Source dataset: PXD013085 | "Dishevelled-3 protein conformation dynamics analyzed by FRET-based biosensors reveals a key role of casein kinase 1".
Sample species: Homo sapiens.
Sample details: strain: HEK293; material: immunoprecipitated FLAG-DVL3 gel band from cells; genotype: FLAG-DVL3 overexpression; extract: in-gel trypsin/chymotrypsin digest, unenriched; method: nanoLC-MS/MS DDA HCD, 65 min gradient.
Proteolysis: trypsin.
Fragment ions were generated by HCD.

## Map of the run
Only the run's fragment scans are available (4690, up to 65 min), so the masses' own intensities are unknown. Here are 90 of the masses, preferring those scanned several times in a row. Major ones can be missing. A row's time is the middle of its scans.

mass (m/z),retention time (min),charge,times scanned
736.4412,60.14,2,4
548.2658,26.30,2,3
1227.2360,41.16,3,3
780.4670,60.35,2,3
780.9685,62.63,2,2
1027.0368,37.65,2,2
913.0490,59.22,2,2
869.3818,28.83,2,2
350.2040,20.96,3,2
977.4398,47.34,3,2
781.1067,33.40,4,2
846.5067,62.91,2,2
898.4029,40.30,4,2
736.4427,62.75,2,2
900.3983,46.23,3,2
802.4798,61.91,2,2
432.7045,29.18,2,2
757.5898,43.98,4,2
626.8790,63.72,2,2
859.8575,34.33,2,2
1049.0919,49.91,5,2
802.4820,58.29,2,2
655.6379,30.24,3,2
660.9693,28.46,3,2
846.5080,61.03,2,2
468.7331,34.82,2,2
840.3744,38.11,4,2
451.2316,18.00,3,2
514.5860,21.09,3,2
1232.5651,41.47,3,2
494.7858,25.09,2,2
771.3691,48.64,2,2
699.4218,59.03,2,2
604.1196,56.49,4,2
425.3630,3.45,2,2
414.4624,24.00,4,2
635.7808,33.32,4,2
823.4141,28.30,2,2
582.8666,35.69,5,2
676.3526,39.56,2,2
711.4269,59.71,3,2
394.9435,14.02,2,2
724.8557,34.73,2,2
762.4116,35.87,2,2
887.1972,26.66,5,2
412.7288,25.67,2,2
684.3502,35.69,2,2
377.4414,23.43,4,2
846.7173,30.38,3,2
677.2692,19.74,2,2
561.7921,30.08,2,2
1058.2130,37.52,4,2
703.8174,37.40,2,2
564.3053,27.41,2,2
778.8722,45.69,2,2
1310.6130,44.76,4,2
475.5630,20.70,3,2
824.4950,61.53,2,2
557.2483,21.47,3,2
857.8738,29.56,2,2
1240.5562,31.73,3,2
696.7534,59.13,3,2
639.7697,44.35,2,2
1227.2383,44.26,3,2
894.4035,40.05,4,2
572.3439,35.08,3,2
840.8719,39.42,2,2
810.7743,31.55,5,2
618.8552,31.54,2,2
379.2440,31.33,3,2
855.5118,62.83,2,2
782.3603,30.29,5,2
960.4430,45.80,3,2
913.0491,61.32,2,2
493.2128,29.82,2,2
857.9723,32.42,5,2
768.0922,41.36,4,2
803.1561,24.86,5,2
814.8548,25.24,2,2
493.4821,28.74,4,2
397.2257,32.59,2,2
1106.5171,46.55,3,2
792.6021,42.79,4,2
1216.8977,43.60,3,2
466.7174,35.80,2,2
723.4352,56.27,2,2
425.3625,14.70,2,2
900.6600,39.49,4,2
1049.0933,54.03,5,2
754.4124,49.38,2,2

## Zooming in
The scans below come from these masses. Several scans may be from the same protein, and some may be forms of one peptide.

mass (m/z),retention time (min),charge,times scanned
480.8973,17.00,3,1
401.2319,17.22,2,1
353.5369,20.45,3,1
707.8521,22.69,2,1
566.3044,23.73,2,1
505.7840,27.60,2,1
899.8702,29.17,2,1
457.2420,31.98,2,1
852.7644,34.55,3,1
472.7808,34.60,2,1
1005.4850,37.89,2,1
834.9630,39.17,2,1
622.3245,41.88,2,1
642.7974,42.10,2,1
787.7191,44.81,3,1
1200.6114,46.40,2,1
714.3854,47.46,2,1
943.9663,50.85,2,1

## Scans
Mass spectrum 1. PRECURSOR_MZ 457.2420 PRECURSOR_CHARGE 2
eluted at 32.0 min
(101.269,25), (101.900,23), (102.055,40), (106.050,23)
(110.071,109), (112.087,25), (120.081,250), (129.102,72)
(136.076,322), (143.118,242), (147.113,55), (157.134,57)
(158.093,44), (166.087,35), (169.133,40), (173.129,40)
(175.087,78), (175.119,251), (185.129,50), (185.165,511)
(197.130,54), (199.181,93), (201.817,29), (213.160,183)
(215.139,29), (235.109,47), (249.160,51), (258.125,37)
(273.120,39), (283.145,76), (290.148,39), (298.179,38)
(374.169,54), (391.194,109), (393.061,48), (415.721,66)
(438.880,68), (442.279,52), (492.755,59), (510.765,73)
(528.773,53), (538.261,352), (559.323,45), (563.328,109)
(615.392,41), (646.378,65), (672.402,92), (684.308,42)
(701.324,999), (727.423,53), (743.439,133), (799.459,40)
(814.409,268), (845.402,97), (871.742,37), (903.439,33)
Peak labels: imm. R-17 at 112.09, imm. F at 120.08, imm. Y at 136.08, y1-17 at 158.09, y1 at 175.12, a2 at 185.17, b2 at 213.16, y2-17 at 273.12, y2 at 290.15, y3-17 at 374.17, y3 at 391.19, y4 at 538.26, y5 at 701.32, y6 at 814.41
Best hit: VLYFTDR, confident, 99%
From: Dixin (DIXDC1, Q155Q3)

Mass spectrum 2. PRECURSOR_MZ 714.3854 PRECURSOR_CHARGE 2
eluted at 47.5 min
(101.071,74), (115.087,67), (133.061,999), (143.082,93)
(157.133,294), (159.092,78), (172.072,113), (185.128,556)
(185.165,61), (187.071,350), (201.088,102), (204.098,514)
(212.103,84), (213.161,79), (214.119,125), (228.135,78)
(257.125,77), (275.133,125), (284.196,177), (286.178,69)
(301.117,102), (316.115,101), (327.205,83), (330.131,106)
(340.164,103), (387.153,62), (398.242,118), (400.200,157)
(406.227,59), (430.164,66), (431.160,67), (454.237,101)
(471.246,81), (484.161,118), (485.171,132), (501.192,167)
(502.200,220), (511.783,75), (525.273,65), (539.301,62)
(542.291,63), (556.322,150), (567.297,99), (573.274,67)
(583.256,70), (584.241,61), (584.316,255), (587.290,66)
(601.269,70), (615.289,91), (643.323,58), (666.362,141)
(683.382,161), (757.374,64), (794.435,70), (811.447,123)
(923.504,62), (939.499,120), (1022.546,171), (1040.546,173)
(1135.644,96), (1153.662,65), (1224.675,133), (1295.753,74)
Peak labels: imm. Q at 101.07, int(AA-28) at 115.09, y1 at 133.06, int(AA) at 143.08, a2 at 157.13, imm. W at 159.09, b2 at 185.13, int(LV-28) at 185.17, y2-17 at 187.07, y2 at 204.10, int(LV) at 213.16, int(VN) at 214.12, int(VQ) at 228.14, y3-18 at 257.13, y3 at 275.13, b3 at 284.20, int(TLA) at 286.18, b4 at 398.24, int(VNW) at 400.20, a5 at 556.32, b5-17 at 567.30, b5 at 584.32, b6-17 at 666.36, b6 at 683.38, b7-17 at 794.44, b7 at 811.45, b8 at 939.50, b9-18 at 1022.55, b9 at 1040.55, b10-18 at 1135.64, b11 at 1224.68
Best hit: ALVNWVQQTLAAN, confident, 99%
From: Chymotrypsinogen A (P00766, Bos taurus), a common contaminant

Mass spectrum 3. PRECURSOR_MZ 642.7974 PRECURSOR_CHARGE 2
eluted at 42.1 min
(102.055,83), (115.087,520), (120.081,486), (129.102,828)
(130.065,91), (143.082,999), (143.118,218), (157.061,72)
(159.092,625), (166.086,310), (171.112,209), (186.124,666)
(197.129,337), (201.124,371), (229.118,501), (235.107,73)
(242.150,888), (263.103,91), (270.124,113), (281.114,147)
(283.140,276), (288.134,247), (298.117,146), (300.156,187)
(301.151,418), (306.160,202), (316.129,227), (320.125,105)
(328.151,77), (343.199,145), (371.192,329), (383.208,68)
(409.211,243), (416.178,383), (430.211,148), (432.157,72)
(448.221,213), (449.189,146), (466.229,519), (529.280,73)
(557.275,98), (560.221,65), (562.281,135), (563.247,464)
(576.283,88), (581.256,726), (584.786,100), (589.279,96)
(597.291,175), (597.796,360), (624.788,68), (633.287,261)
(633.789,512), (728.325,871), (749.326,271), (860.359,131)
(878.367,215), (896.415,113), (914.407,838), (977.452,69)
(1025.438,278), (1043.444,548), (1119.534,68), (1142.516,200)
Peak labels: imm. E at 102.06, a2 at 115.09, imm. F at 120.08, b2 at 143.08, int(AV-28) at 143.12, imm. W at 159.09, y1 at 166.09, int(AV) at 171.11, int(GK) at 186.12, int(VE-28) at 201.12, int(VE) at 229.12, b3 at 242.15, y2-18 at 263.10, y2 at 281.11, int(EW-28) at 288.13, int(EW-18) at 298.12, int(AVE) at 300.16, int(DGK) at 301.15, int(EW) at 316.13, int(FDG) at 320.13, a4 at 343.20, b4 at 371.19, y3 at 409.21, int(DGKD) at 416.18, y4-18 at 448.22, y7-17^2 at 449.19, y4 at 466.23, a5 at 529.28, b5 at 557.28, y5-18 at 563.25, y5 at 581.26, prec-18^2 at 633.79, y6 at 728.33, y7 at 914.41, y8-18 at 1025.44, y8 at 1043.44, y9 at 1142.52
Best hit: AAVEWFDGKDF, confident, 99%
From: RNA-binding protein EWS (EWSR1, Q01844)

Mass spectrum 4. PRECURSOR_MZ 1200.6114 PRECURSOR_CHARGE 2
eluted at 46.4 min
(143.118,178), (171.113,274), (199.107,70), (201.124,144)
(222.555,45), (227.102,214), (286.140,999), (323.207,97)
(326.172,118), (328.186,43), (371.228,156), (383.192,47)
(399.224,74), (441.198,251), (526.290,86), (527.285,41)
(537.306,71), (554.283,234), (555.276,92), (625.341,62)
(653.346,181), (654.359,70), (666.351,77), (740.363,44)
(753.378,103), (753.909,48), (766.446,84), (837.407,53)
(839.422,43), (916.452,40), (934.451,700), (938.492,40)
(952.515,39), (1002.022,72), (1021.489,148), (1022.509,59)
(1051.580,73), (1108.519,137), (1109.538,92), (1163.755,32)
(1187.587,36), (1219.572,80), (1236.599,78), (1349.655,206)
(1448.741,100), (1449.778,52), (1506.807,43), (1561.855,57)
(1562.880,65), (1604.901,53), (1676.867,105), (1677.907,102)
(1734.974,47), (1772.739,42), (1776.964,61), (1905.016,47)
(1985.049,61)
Peak labels: a2 at 143.12, b2 at 171.11, int(PE-28) at 199.11, int(PE) at 227.10, b3 at 286.14, int(PPK) at 323.21, int(DIP) at 326.17, int(VDL) at 328.19, a4 at 371.23, b4 at 399.22, int(PEVD) at 441.20, int(PPKDV) at 537.31, int(PEVDL) at 554.28, int(PPKDVE) at 666.35, y6 at 740.36, y7 at 837.41, b8 at 839.42, y8-18 at 916.45, y8 at 934.45, b9 at 952.52, b19^2 at 1002.02, y9 at 1021.49, b10 at 1051.58, y10 at 1108.52, y11-17 at 1219.57, y11 at 1236.60, y12 at 1349.66, y13 at 1448.74, b14-17 at 1449.78, y15 at 1676.87, b19-18 at 1985.05
Best hit: GLDIPEVDLVIQSSPPKDVESY, confident, 99%
From: Nucleolar RNA helicase 2 (DDX21, Q9NR30)

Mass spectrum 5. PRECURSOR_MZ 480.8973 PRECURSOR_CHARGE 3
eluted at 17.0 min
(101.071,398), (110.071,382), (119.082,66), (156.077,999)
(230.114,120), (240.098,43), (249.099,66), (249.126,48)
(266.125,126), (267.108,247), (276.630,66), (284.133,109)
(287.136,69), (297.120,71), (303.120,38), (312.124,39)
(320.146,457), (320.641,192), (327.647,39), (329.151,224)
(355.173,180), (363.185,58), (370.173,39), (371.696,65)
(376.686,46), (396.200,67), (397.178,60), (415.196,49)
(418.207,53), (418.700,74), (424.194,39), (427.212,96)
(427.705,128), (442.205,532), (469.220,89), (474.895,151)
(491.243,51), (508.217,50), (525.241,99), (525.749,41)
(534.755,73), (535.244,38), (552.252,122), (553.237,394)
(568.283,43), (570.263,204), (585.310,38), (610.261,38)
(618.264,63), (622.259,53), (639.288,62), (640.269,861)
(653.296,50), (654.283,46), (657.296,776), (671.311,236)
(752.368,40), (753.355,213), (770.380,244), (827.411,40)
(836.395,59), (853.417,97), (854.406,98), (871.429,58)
Peak labels: a1 at 101.07, imm. H at 110.07, y1 at 156.08, int(TQ) at 230.11, b2-17 at 240.10, y2-18 at 266.13, y2-17 at 267.11, y5-18^2 at 276.63, y2 at 284.13, int(QSA) at 287.14, b5-18^2 at 320.15, b5-17^2 at 320.64, y6-17^2 at 327.65, b5^2 at 329.15, y3 at 355.17, b6-18^2 at 376.69, b3-17 at 396.20, int(QSAQ) at 415.20, y4-18 at 424.19, b7-18^2 at 427.21, b7-17^2 at 427.71, y4 at 442.21, prec-18^3 at 474.90, b8-18^2 at 491.24, b4-17 at 525.24, b9-18^2 at 534.76, b9-17^2 at 535.24, y5-18 at 552.25, y5-17 at 553.24, y5 at 570.26, b5-18 at 639.29, b5-17 at 640.27, y6-18 at 653.30, y6-17 at 654.28, b5 at 657.30, y6 at 671.31, b6-18 at 752.37, b6-17 at 753.36, b6 at 770.38, b7-18 at 853.42, b7-17 at 854.41, b7 at 871.43
Best hit: QQREDITQSAQH, confident, 99%
From: Interleukin enhancer-binding factor 3 (ILF3, Q12906)

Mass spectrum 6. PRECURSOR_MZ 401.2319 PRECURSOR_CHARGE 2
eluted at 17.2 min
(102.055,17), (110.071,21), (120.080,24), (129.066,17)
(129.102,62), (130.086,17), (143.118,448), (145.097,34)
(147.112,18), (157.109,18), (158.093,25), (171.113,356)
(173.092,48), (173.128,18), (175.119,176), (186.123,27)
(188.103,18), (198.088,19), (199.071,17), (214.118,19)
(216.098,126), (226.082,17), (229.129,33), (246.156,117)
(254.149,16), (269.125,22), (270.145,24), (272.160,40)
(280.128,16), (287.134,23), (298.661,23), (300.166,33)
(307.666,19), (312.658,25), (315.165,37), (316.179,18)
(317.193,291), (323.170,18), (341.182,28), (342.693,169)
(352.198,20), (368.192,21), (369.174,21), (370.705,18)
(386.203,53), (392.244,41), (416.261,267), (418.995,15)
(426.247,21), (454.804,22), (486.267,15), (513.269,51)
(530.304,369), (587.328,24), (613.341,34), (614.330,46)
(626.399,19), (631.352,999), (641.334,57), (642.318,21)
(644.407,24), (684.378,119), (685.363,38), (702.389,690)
Peak labels: a2 at 143.12, int(AT-28) at 145.10, y1-18 at 157.11, y1-17 at 158.09, b2 at 171.11, int(AT) at 173.09, y1 at 175.12, int(NV-28) at 186.12, int(TN-28) at 188.10, int(TN-18) at 198.09, int(NV) at 214.12, int(TN) at 216.10, y2-17 at 229.13, y2 at 246.16, b3-18 at 254.15, int(ATN-18) at 269.13, b3 at 272.16, int(ATN) at 287.13, y3-17 at 300.17, y6-17^2 at 307.67, int(TNV) at 315.17, y6^2 at 316.18, y3 at 317.19, y7-18^2 at 342.69, b4-18 at 368.19, b4-17 at 369.17, b4 at 386.20, y4 at 416.26, y5 at 530.30, y6-18 at 613.34, y6-17 at 614.33, y6 at 631.35, y7-18 at 684.38, y7-17 at 685.36, y7 at 702.39
Best hit: VATNVAAR, confident, 99%
From: Nucleolar RNA helicase 2 (DDX21, Q9NR30) (or a close relative)

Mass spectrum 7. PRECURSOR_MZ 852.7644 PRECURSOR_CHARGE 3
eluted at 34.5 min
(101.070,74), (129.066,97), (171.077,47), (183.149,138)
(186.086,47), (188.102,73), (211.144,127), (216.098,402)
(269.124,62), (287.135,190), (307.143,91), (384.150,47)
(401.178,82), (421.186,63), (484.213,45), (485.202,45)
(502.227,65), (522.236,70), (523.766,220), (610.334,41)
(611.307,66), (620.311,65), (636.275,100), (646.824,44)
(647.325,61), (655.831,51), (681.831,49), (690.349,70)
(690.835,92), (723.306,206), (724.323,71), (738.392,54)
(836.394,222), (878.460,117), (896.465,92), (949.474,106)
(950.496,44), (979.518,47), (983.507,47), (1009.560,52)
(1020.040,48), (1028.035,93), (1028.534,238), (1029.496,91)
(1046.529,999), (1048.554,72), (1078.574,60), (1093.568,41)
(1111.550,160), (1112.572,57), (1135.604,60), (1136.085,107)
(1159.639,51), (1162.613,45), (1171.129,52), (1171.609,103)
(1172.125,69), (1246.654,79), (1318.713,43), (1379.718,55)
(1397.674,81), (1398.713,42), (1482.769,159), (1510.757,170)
Peak labels: imm. Q at 101.07, int(LP-28) at 183.15, int(NA) at 186.09, a2 at 188.10, int(LP) at 211.14, b2 at 216.10, b3-18 at 269.12, b3 at 287.14, y2 at 307.14, b4-17 at 384.15, b4 at 401.18, y3 at 421.19, b5-18 at 484.21, b5-17 at 485.20, b5 at 502.23, y4 at 522.24, y9^2 at 523.77, int(PDRLQ) at 610.33, b11-18^2 at 611.31, b11^2 at 620.31, y5 at 636.28, b12-18^2 at 646.82, b12-17^2 at 647.33, b12^2 at 655.83, b13-18^2 at 690.35, b13-17^2 at 690.84, y6 at 723.31, int(PDRLQQ) at 738.39, y7 at 836.39, y8 at 949.47, y17^2 at 979.52, b9 at 983.51, y18^2 at 1028.04, y9-18 at 1028.53, y9-17 at 1029.50, y9 at 1046.53, y19^2 at 1078.57, b10 at 1111.55, y11 at 1246.65, b13 at 1397.67, a14 at 1482.77, b14 at 1510.76
Best hit: TNANTPDRLQQASLPLLSNTNC(cam)K, confident, 99%
From: Chymotrypsinogen A (P00766, Bos taurus), a common contaminant

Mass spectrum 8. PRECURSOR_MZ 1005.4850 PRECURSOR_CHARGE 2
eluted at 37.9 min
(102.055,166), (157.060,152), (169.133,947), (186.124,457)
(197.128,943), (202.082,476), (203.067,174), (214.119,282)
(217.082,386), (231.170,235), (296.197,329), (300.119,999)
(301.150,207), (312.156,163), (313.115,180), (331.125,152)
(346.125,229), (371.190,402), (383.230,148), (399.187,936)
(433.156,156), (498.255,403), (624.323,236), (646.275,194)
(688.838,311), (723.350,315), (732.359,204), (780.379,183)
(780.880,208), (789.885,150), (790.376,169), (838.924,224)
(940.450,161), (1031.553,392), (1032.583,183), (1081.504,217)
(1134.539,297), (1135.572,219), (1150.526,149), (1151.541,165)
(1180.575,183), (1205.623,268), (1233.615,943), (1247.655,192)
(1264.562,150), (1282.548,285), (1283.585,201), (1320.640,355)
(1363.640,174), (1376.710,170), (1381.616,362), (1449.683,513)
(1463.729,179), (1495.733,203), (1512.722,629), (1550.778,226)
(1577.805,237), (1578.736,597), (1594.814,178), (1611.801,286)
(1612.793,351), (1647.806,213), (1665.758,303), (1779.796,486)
Peak labels: imm. E at 102.06, b2 at 203.07, y2 at 231.17, int(PVV) at 296.20, b3 at 300.12, int(SNV) at 301.15, int(DPV) at 312.16, int(ESN-18) at 313.12, int(ESN) at 331.13, int(SEE) at 346.13, a4 at 371.19, int(PVVS) at 383.23, b4 at 399.19, int(SEES) at 433.16, b5 at 498.26, b10 at 1134.54, a11 at 1205.62, b11 at 1233.62, b12 at 1320.64, b13 at 1449.68, y13 at 1512.72, b14 at 1578.74, y14 at 1611.80, y14 isotope at 1612.79, b15 at 1665.76, b16 at 1779.80
Best hit: SDPVVSYRETVSEESNVL, confident, 99%
From: Elongation factor 2 (EEF2, P13639)

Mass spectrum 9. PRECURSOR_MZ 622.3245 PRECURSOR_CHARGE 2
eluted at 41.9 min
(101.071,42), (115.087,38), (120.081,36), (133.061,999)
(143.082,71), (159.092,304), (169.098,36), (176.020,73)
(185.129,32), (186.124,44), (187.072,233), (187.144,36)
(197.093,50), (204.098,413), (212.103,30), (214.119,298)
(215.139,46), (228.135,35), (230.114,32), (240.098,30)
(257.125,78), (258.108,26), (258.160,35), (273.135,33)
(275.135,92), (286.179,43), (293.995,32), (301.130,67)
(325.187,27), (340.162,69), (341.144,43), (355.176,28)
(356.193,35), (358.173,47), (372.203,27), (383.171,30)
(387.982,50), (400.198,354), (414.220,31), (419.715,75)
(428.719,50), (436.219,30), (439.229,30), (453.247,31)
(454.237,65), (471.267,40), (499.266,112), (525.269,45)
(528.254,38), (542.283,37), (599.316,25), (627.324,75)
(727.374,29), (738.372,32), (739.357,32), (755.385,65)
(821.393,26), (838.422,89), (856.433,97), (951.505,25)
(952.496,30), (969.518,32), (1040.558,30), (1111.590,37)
Relative to scan 2, this peptide measures about 184.12 Da lighter. Recurring here: that scan's y1, y2 and y3. Shifted by that mass: that scan's b4 to 214.12 (b2 here), b5 to 400.20 (b3 here), b6 to 499.27 (b4 here), b7 to 627.32 (b5 here), b8 to 755.39 (b6 here).
Peak labels: imm. Q at 101.07, int(AA-28) at 115.09, y1 at 133.06, int(AA) at 143.08, imm. W at 159.09, int(LA) at 185.13, a2 at 186.12, y2-17 at 187.07, int(TL-28) at 187.14, b2-17 at 197.09, y2 at 204.10, int(QT-18) at 212.10, b2 at 214.12, int(TL) at 215.14, int(VQ) at 228.14, int(QT) at 230.11, y3-18 at 257.13, y3-17 at 258.11, int(NW-28) at 273.14, y3 at 275.14, int(NW) at 301.13, int(QQT-18) at 340.16, int(VQQ) at 356.19, int(QQT) at 358.17, a3 at 372.20, b3-17 at 383.17, b3 at 400.20, b4 at 499.27, int(NWVQ) at 528.25, y6-18 at 599.32, b5 at 627.32, y7-18 at 727.37, b6 at 755.39, b7-18 at 838.42, b7 at 856.43, b8-18 at 951.51, b8-17 at 952.50, b8 at 969.52, b9 at 1040.56, b10 at 1111.59
Best hit: VNWVQQTLAAN, confident, 99%
From: Chymotrypsinogen A (P00766, Bos taurus), a common contaminant

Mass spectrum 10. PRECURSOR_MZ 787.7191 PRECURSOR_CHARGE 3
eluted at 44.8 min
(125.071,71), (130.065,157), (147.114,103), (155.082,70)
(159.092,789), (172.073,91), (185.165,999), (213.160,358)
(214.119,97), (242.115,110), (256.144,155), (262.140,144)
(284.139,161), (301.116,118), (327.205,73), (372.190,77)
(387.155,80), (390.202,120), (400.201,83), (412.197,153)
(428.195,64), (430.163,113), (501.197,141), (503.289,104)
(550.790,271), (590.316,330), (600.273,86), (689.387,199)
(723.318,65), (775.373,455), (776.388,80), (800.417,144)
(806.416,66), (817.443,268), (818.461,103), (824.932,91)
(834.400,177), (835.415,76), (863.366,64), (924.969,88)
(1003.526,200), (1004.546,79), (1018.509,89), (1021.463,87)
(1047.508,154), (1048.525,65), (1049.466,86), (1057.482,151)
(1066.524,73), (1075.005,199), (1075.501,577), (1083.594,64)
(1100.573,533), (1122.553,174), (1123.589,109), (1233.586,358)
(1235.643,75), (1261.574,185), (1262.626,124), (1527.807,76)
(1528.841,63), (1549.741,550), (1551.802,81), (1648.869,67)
Peak labels: y1 at 147.11, int(PG) at 155.08, imm. W at 159.09, int(NG) at 172.07, a2 at 185.17, b2 at 213.16, int(VN) at 214.12, int(PGS) at 242.12, int(WP-28) at 256.14, y2 at 262.14, int(WP) at 284.14, b3 at 327.21, y3-18 at 372.19, y3 at 390.20, int(PWQ) at 412.20, int(PGSW) at 428.20, y4 at 503.29, y9^2 at 550.79, y5 at 590.32, y6 at 689.39, y7-17 at 800.42, y7 at 817.44, b8 at 834.40, y8 at 1003.53, a11 at 1047.51, b11-18 at 1057.48, y19^2 at 1075.01, b11 at 1075.50, y9 at 1100.57, a12 at 1233.59, b12 at 1261.57
Best hit: IVNGEEAVPGSWPWQVSLQDK + a sodium ion in place of a proton (+21.982 Da) (site open), fairly confident, 90%
From: Chymotrypsinogen A (P00766, Bos taurus), a common contaminant

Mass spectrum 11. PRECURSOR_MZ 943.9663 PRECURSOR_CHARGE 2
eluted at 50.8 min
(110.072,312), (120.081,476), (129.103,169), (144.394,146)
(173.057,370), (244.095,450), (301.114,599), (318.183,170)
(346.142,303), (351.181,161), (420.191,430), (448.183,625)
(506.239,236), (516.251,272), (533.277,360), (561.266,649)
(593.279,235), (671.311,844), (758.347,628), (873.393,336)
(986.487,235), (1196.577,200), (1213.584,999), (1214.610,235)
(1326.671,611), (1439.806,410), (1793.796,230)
Peak labels: imm. H at 110.07, imm. F at 120.08, b2 at 173.06, b3 at 244.10, b4 at 301.11, int(GFL) at 318.18, a5 at 420.19, b5 at 448.18, int(PGHVD) at 506.24, b6 at 561.27, y6 at 671.31, y7 at 758.35, y11 at 1213.58, y12 at 1326.67
Best hit: DGAGFLINLIDSPGHVDF, fairly confident, 90%
From: Elongation factor 2 (EEF2, P13639)

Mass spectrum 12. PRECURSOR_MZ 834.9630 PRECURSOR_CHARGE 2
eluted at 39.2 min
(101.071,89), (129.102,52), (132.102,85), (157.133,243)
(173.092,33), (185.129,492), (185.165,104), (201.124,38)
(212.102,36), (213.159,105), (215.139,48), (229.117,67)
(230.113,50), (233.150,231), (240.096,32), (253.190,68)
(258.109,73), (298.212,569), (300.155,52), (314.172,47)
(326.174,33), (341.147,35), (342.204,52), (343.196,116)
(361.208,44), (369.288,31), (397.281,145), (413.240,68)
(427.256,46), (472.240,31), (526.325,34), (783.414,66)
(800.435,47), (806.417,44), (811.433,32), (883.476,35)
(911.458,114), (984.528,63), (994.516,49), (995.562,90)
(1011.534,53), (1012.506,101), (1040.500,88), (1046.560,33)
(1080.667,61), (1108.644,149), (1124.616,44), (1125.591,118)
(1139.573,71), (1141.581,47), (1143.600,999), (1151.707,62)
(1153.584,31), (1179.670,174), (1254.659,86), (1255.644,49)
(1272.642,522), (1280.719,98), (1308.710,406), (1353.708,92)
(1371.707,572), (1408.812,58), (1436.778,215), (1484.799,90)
Peak labels: imm. Q at 101.07, y1 at 132.10, a2 at 157.13, b2 at 185.13, int(IV-28) at 185.17, int(VE-28) at 201.12, int(QT-18) at 212.10, int(IV) at 213.16, y2-18 at 215.14, int(VE) at 229.12, int(QT) at 230.11, y2 at 233.15, int(EQ-18) at 240.10, int(EQ) at 258.11, b3 at 298.21, int(ELA) at 314.17, int(IVE) at 342.20, y3-18 at 343.20, y3 at 361.21, a4 at 369.29, b4 at 397.28, y4-18 at 472.24, b5 at 526.33, b9 at 995.56, y9 at 1046.56, b10 at 1108.64, y10-18 at 1125.59, y10 at 1143.60, b11 at 1179.67, y11 at 1272.64, a12 at 1280.72, b12 at 1308.71, y12-18 at 1353.71, y12 at 1371.71, b13 at 1436.78, y13 at 1484.80
Best hit: ALIVEPSRELAEQTL, confident, 99%
From: ATP-dependent RNA helicase DDX1 (DDX1, Q92499)

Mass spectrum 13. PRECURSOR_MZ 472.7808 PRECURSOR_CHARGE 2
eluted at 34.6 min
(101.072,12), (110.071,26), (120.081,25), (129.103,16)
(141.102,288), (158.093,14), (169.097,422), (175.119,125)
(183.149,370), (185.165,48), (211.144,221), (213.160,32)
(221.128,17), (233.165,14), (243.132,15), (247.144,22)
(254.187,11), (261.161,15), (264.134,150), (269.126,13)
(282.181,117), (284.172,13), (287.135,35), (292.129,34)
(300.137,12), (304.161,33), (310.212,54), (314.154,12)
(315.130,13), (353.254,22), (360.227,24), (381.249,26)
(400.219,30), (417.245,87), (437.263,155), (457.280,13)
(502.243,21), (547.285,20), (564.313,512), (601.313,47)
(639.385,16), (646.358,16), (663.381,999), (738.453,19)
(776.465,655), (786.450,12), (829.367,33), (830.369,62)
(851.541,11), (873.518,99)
Peak labels: imm. F at 120.08, a2 at 141.10, y1-17 at 158.09, b2 at 169.10, y1 at 175.12, int(PI-28) at 183.15, int(IV-28) at 185.17, int(PI) at 211.14, int(IV) at 213.16, int(FI-28) at 233.17, int(IE) at 243.13, int(VF) at 247.14, a3 at 254.19, int(FI) at 261.16, b3 at 282.18, y2-17 at 287.14, y2 at 304.16, int(PIV) at 310.21, a4 at 353.25, int(IVF) at 360.23, b4 at 381.25, y3-17 at 400.22, y3 at 417.25, y7^2 at 437.26, int(PIVF) at 457.28, y4-17 at 547.29, y4 at 564.31, y5-17 at 646.36, y5 at 663.38, y6 at 776.47, y7 at 873.52
Best hit: APIVFIER, confident, 99%
From: Glutamine--tRNA ligase (QARS1, P47897)

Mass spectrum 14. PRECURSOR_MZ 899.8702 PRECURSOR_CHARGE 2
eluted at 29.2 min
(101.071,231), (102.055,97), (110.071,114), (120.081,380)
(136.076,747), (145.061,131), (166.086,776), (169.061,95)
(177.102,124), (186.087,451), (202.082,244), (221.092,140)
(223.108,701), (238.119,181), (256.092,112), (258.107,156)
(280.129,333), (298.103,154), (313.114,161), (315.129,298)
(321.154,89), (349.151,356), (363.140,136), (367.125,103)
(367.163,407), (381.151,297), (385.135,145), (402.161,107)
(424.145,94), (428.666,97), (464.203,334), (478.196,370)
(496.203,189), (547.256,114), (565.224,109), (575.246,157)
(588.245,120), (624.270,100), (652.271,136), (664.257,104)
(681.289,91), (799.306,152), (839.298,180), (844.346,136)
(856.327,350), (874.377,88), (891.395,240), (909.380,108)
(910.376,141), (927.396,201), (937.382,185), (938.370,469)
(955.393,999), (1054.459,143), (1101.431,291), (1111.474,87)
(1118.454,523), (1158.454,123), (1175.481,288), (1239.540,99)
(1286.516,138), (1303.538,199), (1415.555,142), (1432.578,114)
Peak labels: a1 at 101.07, imm. E at 102.06, imm. H at 110.07, imm. F at 120.08, imm. Y at 136.08, int(SG) at 145.06, y1 at 166.09, int(GQ) at 186.09, int(SGG) at 202.08, int(YG) at 221.09, y2 at 223.11, int(QE) at 258.11, y3 at 280.13, int(GQE) at 315.13, y4-18 at 349.15, b3-18 at 363.14, y4 at 367.16, b3 at 381.15, int(GQES) at 402.16, b8^2 at 428.67, int(YGQE) at 478.20, y5 at 496.20, int(PSSM(ox)GV) at 575.25, b11^2 at 588.25, y6 at 624.27, b6 at 652.27, y7-17 at 664.26, y7 at 681.29, b7 at 799.31, b8-17 at 839.30, y8 at 844.35, b8 at 856.33, b9-64 at 891.40, a9 at 927.40, b9-18 at 937.38, b9-17 at 938.37, b9 at 955.39, b10-64 at 1054.46, b10-17 at 1101.43, b11-64 at 1111.47, b10 at 1118.45, b11-17 at 1158.45, b11 at 1175.48, b12-64 at 1239.54, b12-17 at 1286.52, b12 at 1303.54, b13-17 at 1415.56, b13 at 1432.58
Best hit: QDHPSSM(ox)GVYGQESGGF, confident, 98%
From: RNA-binding protein EWS (EWSR1, Q01844)

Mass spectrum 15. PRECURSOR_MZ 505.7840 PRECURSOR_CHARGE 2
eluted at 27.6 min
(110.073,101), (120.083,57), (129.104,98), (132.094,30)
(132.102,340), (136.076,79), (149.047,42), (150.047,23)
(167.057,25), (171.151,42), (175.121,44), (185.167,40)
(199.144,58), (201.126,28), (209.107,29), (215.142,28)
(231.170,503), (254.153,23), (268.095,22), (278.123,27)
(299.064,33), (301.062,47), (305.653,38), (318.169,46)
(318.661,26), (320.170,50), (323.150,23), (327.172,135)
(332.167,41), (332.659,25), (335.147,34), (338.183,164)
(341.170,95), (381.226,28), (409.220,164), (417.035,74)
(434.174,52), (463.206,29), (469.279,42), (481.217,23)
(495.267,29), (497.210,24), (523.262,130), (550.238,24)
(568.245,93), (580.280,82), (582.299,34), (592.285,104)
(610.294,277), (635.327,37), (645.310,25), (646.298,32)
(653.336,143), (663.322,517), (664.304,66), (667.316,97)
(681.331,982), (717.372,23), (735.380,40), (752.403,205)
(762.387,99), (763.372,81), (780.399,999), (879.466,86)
Peak labels: imm. H at 110.07, y1 at 132.10, int(VV) at 199.14, b2 at 201.13, y2 at 231.17, b6^2 at 305.65, b3-18 at 320.17, b7-18^2 at 332.17, b7-17^2 at 332.66, b3 at 338.18, b7^2 at 341.17, a4 at 381.23, b4 at 409.22, a5 at 495.27, b5 at 523.26, a6 at 582.30, b6-18 at 592.29, b6 at 610.29, a7 at 653.34, b7-18 at 663.32, b7-17 at 664.30, b7 at 681.33, a8 at 752.40, b8-18 at 762.39, b8-17 at 763.37, b8 at 780.40, b9 at 879.47
Best hit: LSHANSAVVL, confident, 99%
From: AP-2 complex subunit beta (AP2B1, P63010) (or a close relative)

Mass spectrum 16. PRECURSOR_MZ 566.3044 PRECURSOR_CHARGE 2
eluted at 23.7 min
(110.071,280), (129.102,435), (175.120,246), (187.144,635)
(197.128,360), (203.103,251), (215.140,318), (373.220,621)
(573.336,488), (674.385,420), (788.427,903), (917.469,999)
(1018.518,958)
Peak labels: y1 at 175.12, a2 at 187.14, b2-18 at 197.13, b2 at 215.14, y3 at 373.22, y5 at 573.34, y6 at 674.39, y7 at 788.43, y8 at 917.47, y9 at 1018.52
Best hit: ITENTSIPTR, confident, 99%
From: General transcription factor 3C polypeptide 4 (GTF3C4, Q9UKN8)

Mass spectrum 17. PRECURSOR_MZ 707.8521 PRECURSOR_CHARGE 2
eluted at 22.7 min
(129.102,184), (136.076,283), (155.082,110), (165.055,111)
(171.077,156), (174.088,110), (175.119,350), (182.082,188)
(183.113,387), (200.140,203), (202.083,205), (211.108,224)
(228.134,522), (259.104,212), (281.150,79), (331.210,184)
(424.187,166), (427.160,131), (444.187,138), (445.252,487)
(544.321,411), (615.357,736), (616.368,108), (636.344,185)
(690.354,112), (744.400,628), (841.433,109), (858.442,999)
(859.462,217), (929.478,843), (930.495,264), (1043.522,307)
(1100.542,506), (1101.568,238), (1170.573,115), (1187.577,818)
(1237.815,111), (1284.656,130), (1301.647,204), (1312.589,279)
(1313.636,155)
Peak labels: int(NS-28) at 174.09, y1 at 175.12, a2 at 200.14, int(NS) at 202.08, b2-17 at 211.11, b2 at 228.13, int(NSG) at 259.10, y3 at 331.21, y4 at 445.25, y5 at 544.32, y6 at 615.36, y7 at 744.40, y8 at 858.44, y9 at 929.48, y10 at 1043.52, y11 at 1100.54, y12 at 1187.58
Best hit: LNSGNANEAVNGVR, confident, 99%
From: Eukaryotic translation initiation factor 4 gamma 2 (EIF4G2, P78344)

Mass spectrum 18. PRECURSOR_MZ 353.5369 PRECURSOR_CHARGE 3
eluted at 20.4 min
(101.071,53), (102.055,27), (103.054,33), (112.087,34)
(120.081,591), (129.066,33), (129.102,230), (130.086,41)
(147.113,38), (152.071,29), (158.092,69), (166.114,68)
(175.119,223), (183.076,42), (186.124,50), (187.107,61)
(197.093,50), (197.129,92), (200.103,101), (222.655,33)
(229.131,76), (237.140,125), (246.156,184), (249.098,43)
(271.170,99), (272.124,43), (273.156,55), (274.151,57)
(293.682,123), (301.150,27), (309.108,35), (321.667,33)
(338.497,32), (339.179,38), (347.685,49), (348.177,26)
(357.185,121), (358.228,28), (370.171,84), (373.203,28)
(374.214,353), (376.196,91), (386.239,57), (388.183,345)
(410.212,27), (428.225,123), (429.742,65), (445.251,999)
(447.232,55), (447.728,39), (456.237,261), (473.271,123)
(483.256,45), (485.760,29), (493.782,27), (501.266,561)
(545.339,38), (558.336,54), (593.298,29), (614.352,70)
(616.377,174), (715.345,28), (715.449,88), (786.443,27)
Peak labels: imm. Q at 101.07, imm. R-17 at 112.09, y1-17 at 158.09, y1 at 175.12, int(GK) at 186.12, int(AQ) at 200.10, y2-17 at 229.13, y2 at 246.16, b3 at 273.16, int(GKD) at 301.15, y3-17 at 357.19, b4-18 at 370.17, y3 at 374.21, b4 at 388.18, y4-17 at 428.23, y4 at 445.25, a5 at 473.27, b5-18 at 483.26, b5 at 501.27, y5 at 558.34, b6 at 614.35, y7 at 786.44
Best hit: SGKDLIAQAR, confident, 99%
From: Nucleolar RNA helicase 2 (DDX21, Q9NR30)

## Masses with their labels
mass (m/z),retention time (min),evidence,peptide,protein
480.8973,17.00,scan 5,QQREDITQSAQH,ILF3
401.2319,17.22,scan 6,VATNVAAR,DDX21 (or a close relative)
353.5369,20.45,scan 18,SGKDLIAQAR,DDX21
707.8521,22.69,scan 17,LNSGNANEAVNGVR,EIF4G2
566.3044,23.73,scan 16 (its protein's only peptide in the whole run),ITENTSIPTR,GTF3C4 (rests on one peptide)
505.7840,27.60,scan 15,LSHANSAVVL,AP2B1 (or a close relative)
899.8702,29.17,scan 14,QDHPSSM(ox)GVYGQESGGF,EWSR1
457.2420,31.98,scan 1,VLYFTDR,DIXDC1
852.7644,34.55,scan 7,TNANTPDRLQQASLPLLSNTNC(cam)K,"Chymotrypsinogen A (P00766) of Bos taurus, a contaminant"
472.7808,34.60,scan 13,APIVFIER,QARS1
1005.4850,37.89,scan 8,SDPVVSYRETVSEESNVL,EEF2
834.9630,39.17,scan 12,ALIVEPSRELAEQTL,DDX1
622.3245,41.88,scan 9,VNWVQQTLAAN,"Chymotrypsinogen A (P00766) of Bos taurus, a contaminant"
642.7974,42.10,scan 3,AAVEWFDGKDF,EWSR1
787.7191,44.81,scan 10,IVNGEEAVPGSWPWQVSLQDK + a sodium ion in place of a proton (+21.982 Da) (site open),"Chymotrypsinogen A (P00766) of Bos taurus, a contaminant"
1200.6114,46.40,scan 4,GLDIPEVDLVIQSSPPKDVESY,DDX21
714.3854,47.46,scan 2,ALVNWVQQTLAAN,"Chymotrypsinogen A (P00766) of Bos taurus, a contaminant"
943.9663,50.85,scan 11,DGAGFLINLIDSPGHVDF,EEF2

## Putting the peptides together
- Scans 2, 7, 9 and 10: 4 peptides of Chymotrypsinogen A (P00766, Bos taurus), a common contaminant. These scans cover residues 16-36, 147-169 and 233-245 of its 245 residues.
- Scans 3 and 14: 2 peptides of RNA-binding protein EWS (EWSR1, Q01844). These scans cover residues 269-285 and 425-435 of its 656 residues.
- Scans 4, 6 and 18: 3 peptides of Nucleolar RNA helicase 2 (DDX21, Q9NR30). These scans cover residues 222-231 and 492-521 of its 783 residues. 1 of the peptides could also come from a close relative.
- Scans 8 and 11: 2 peptides of Elongation factor 2 (EEF2, P13639). These scans cover residues 94-111 and 573-590 of its 858 residues.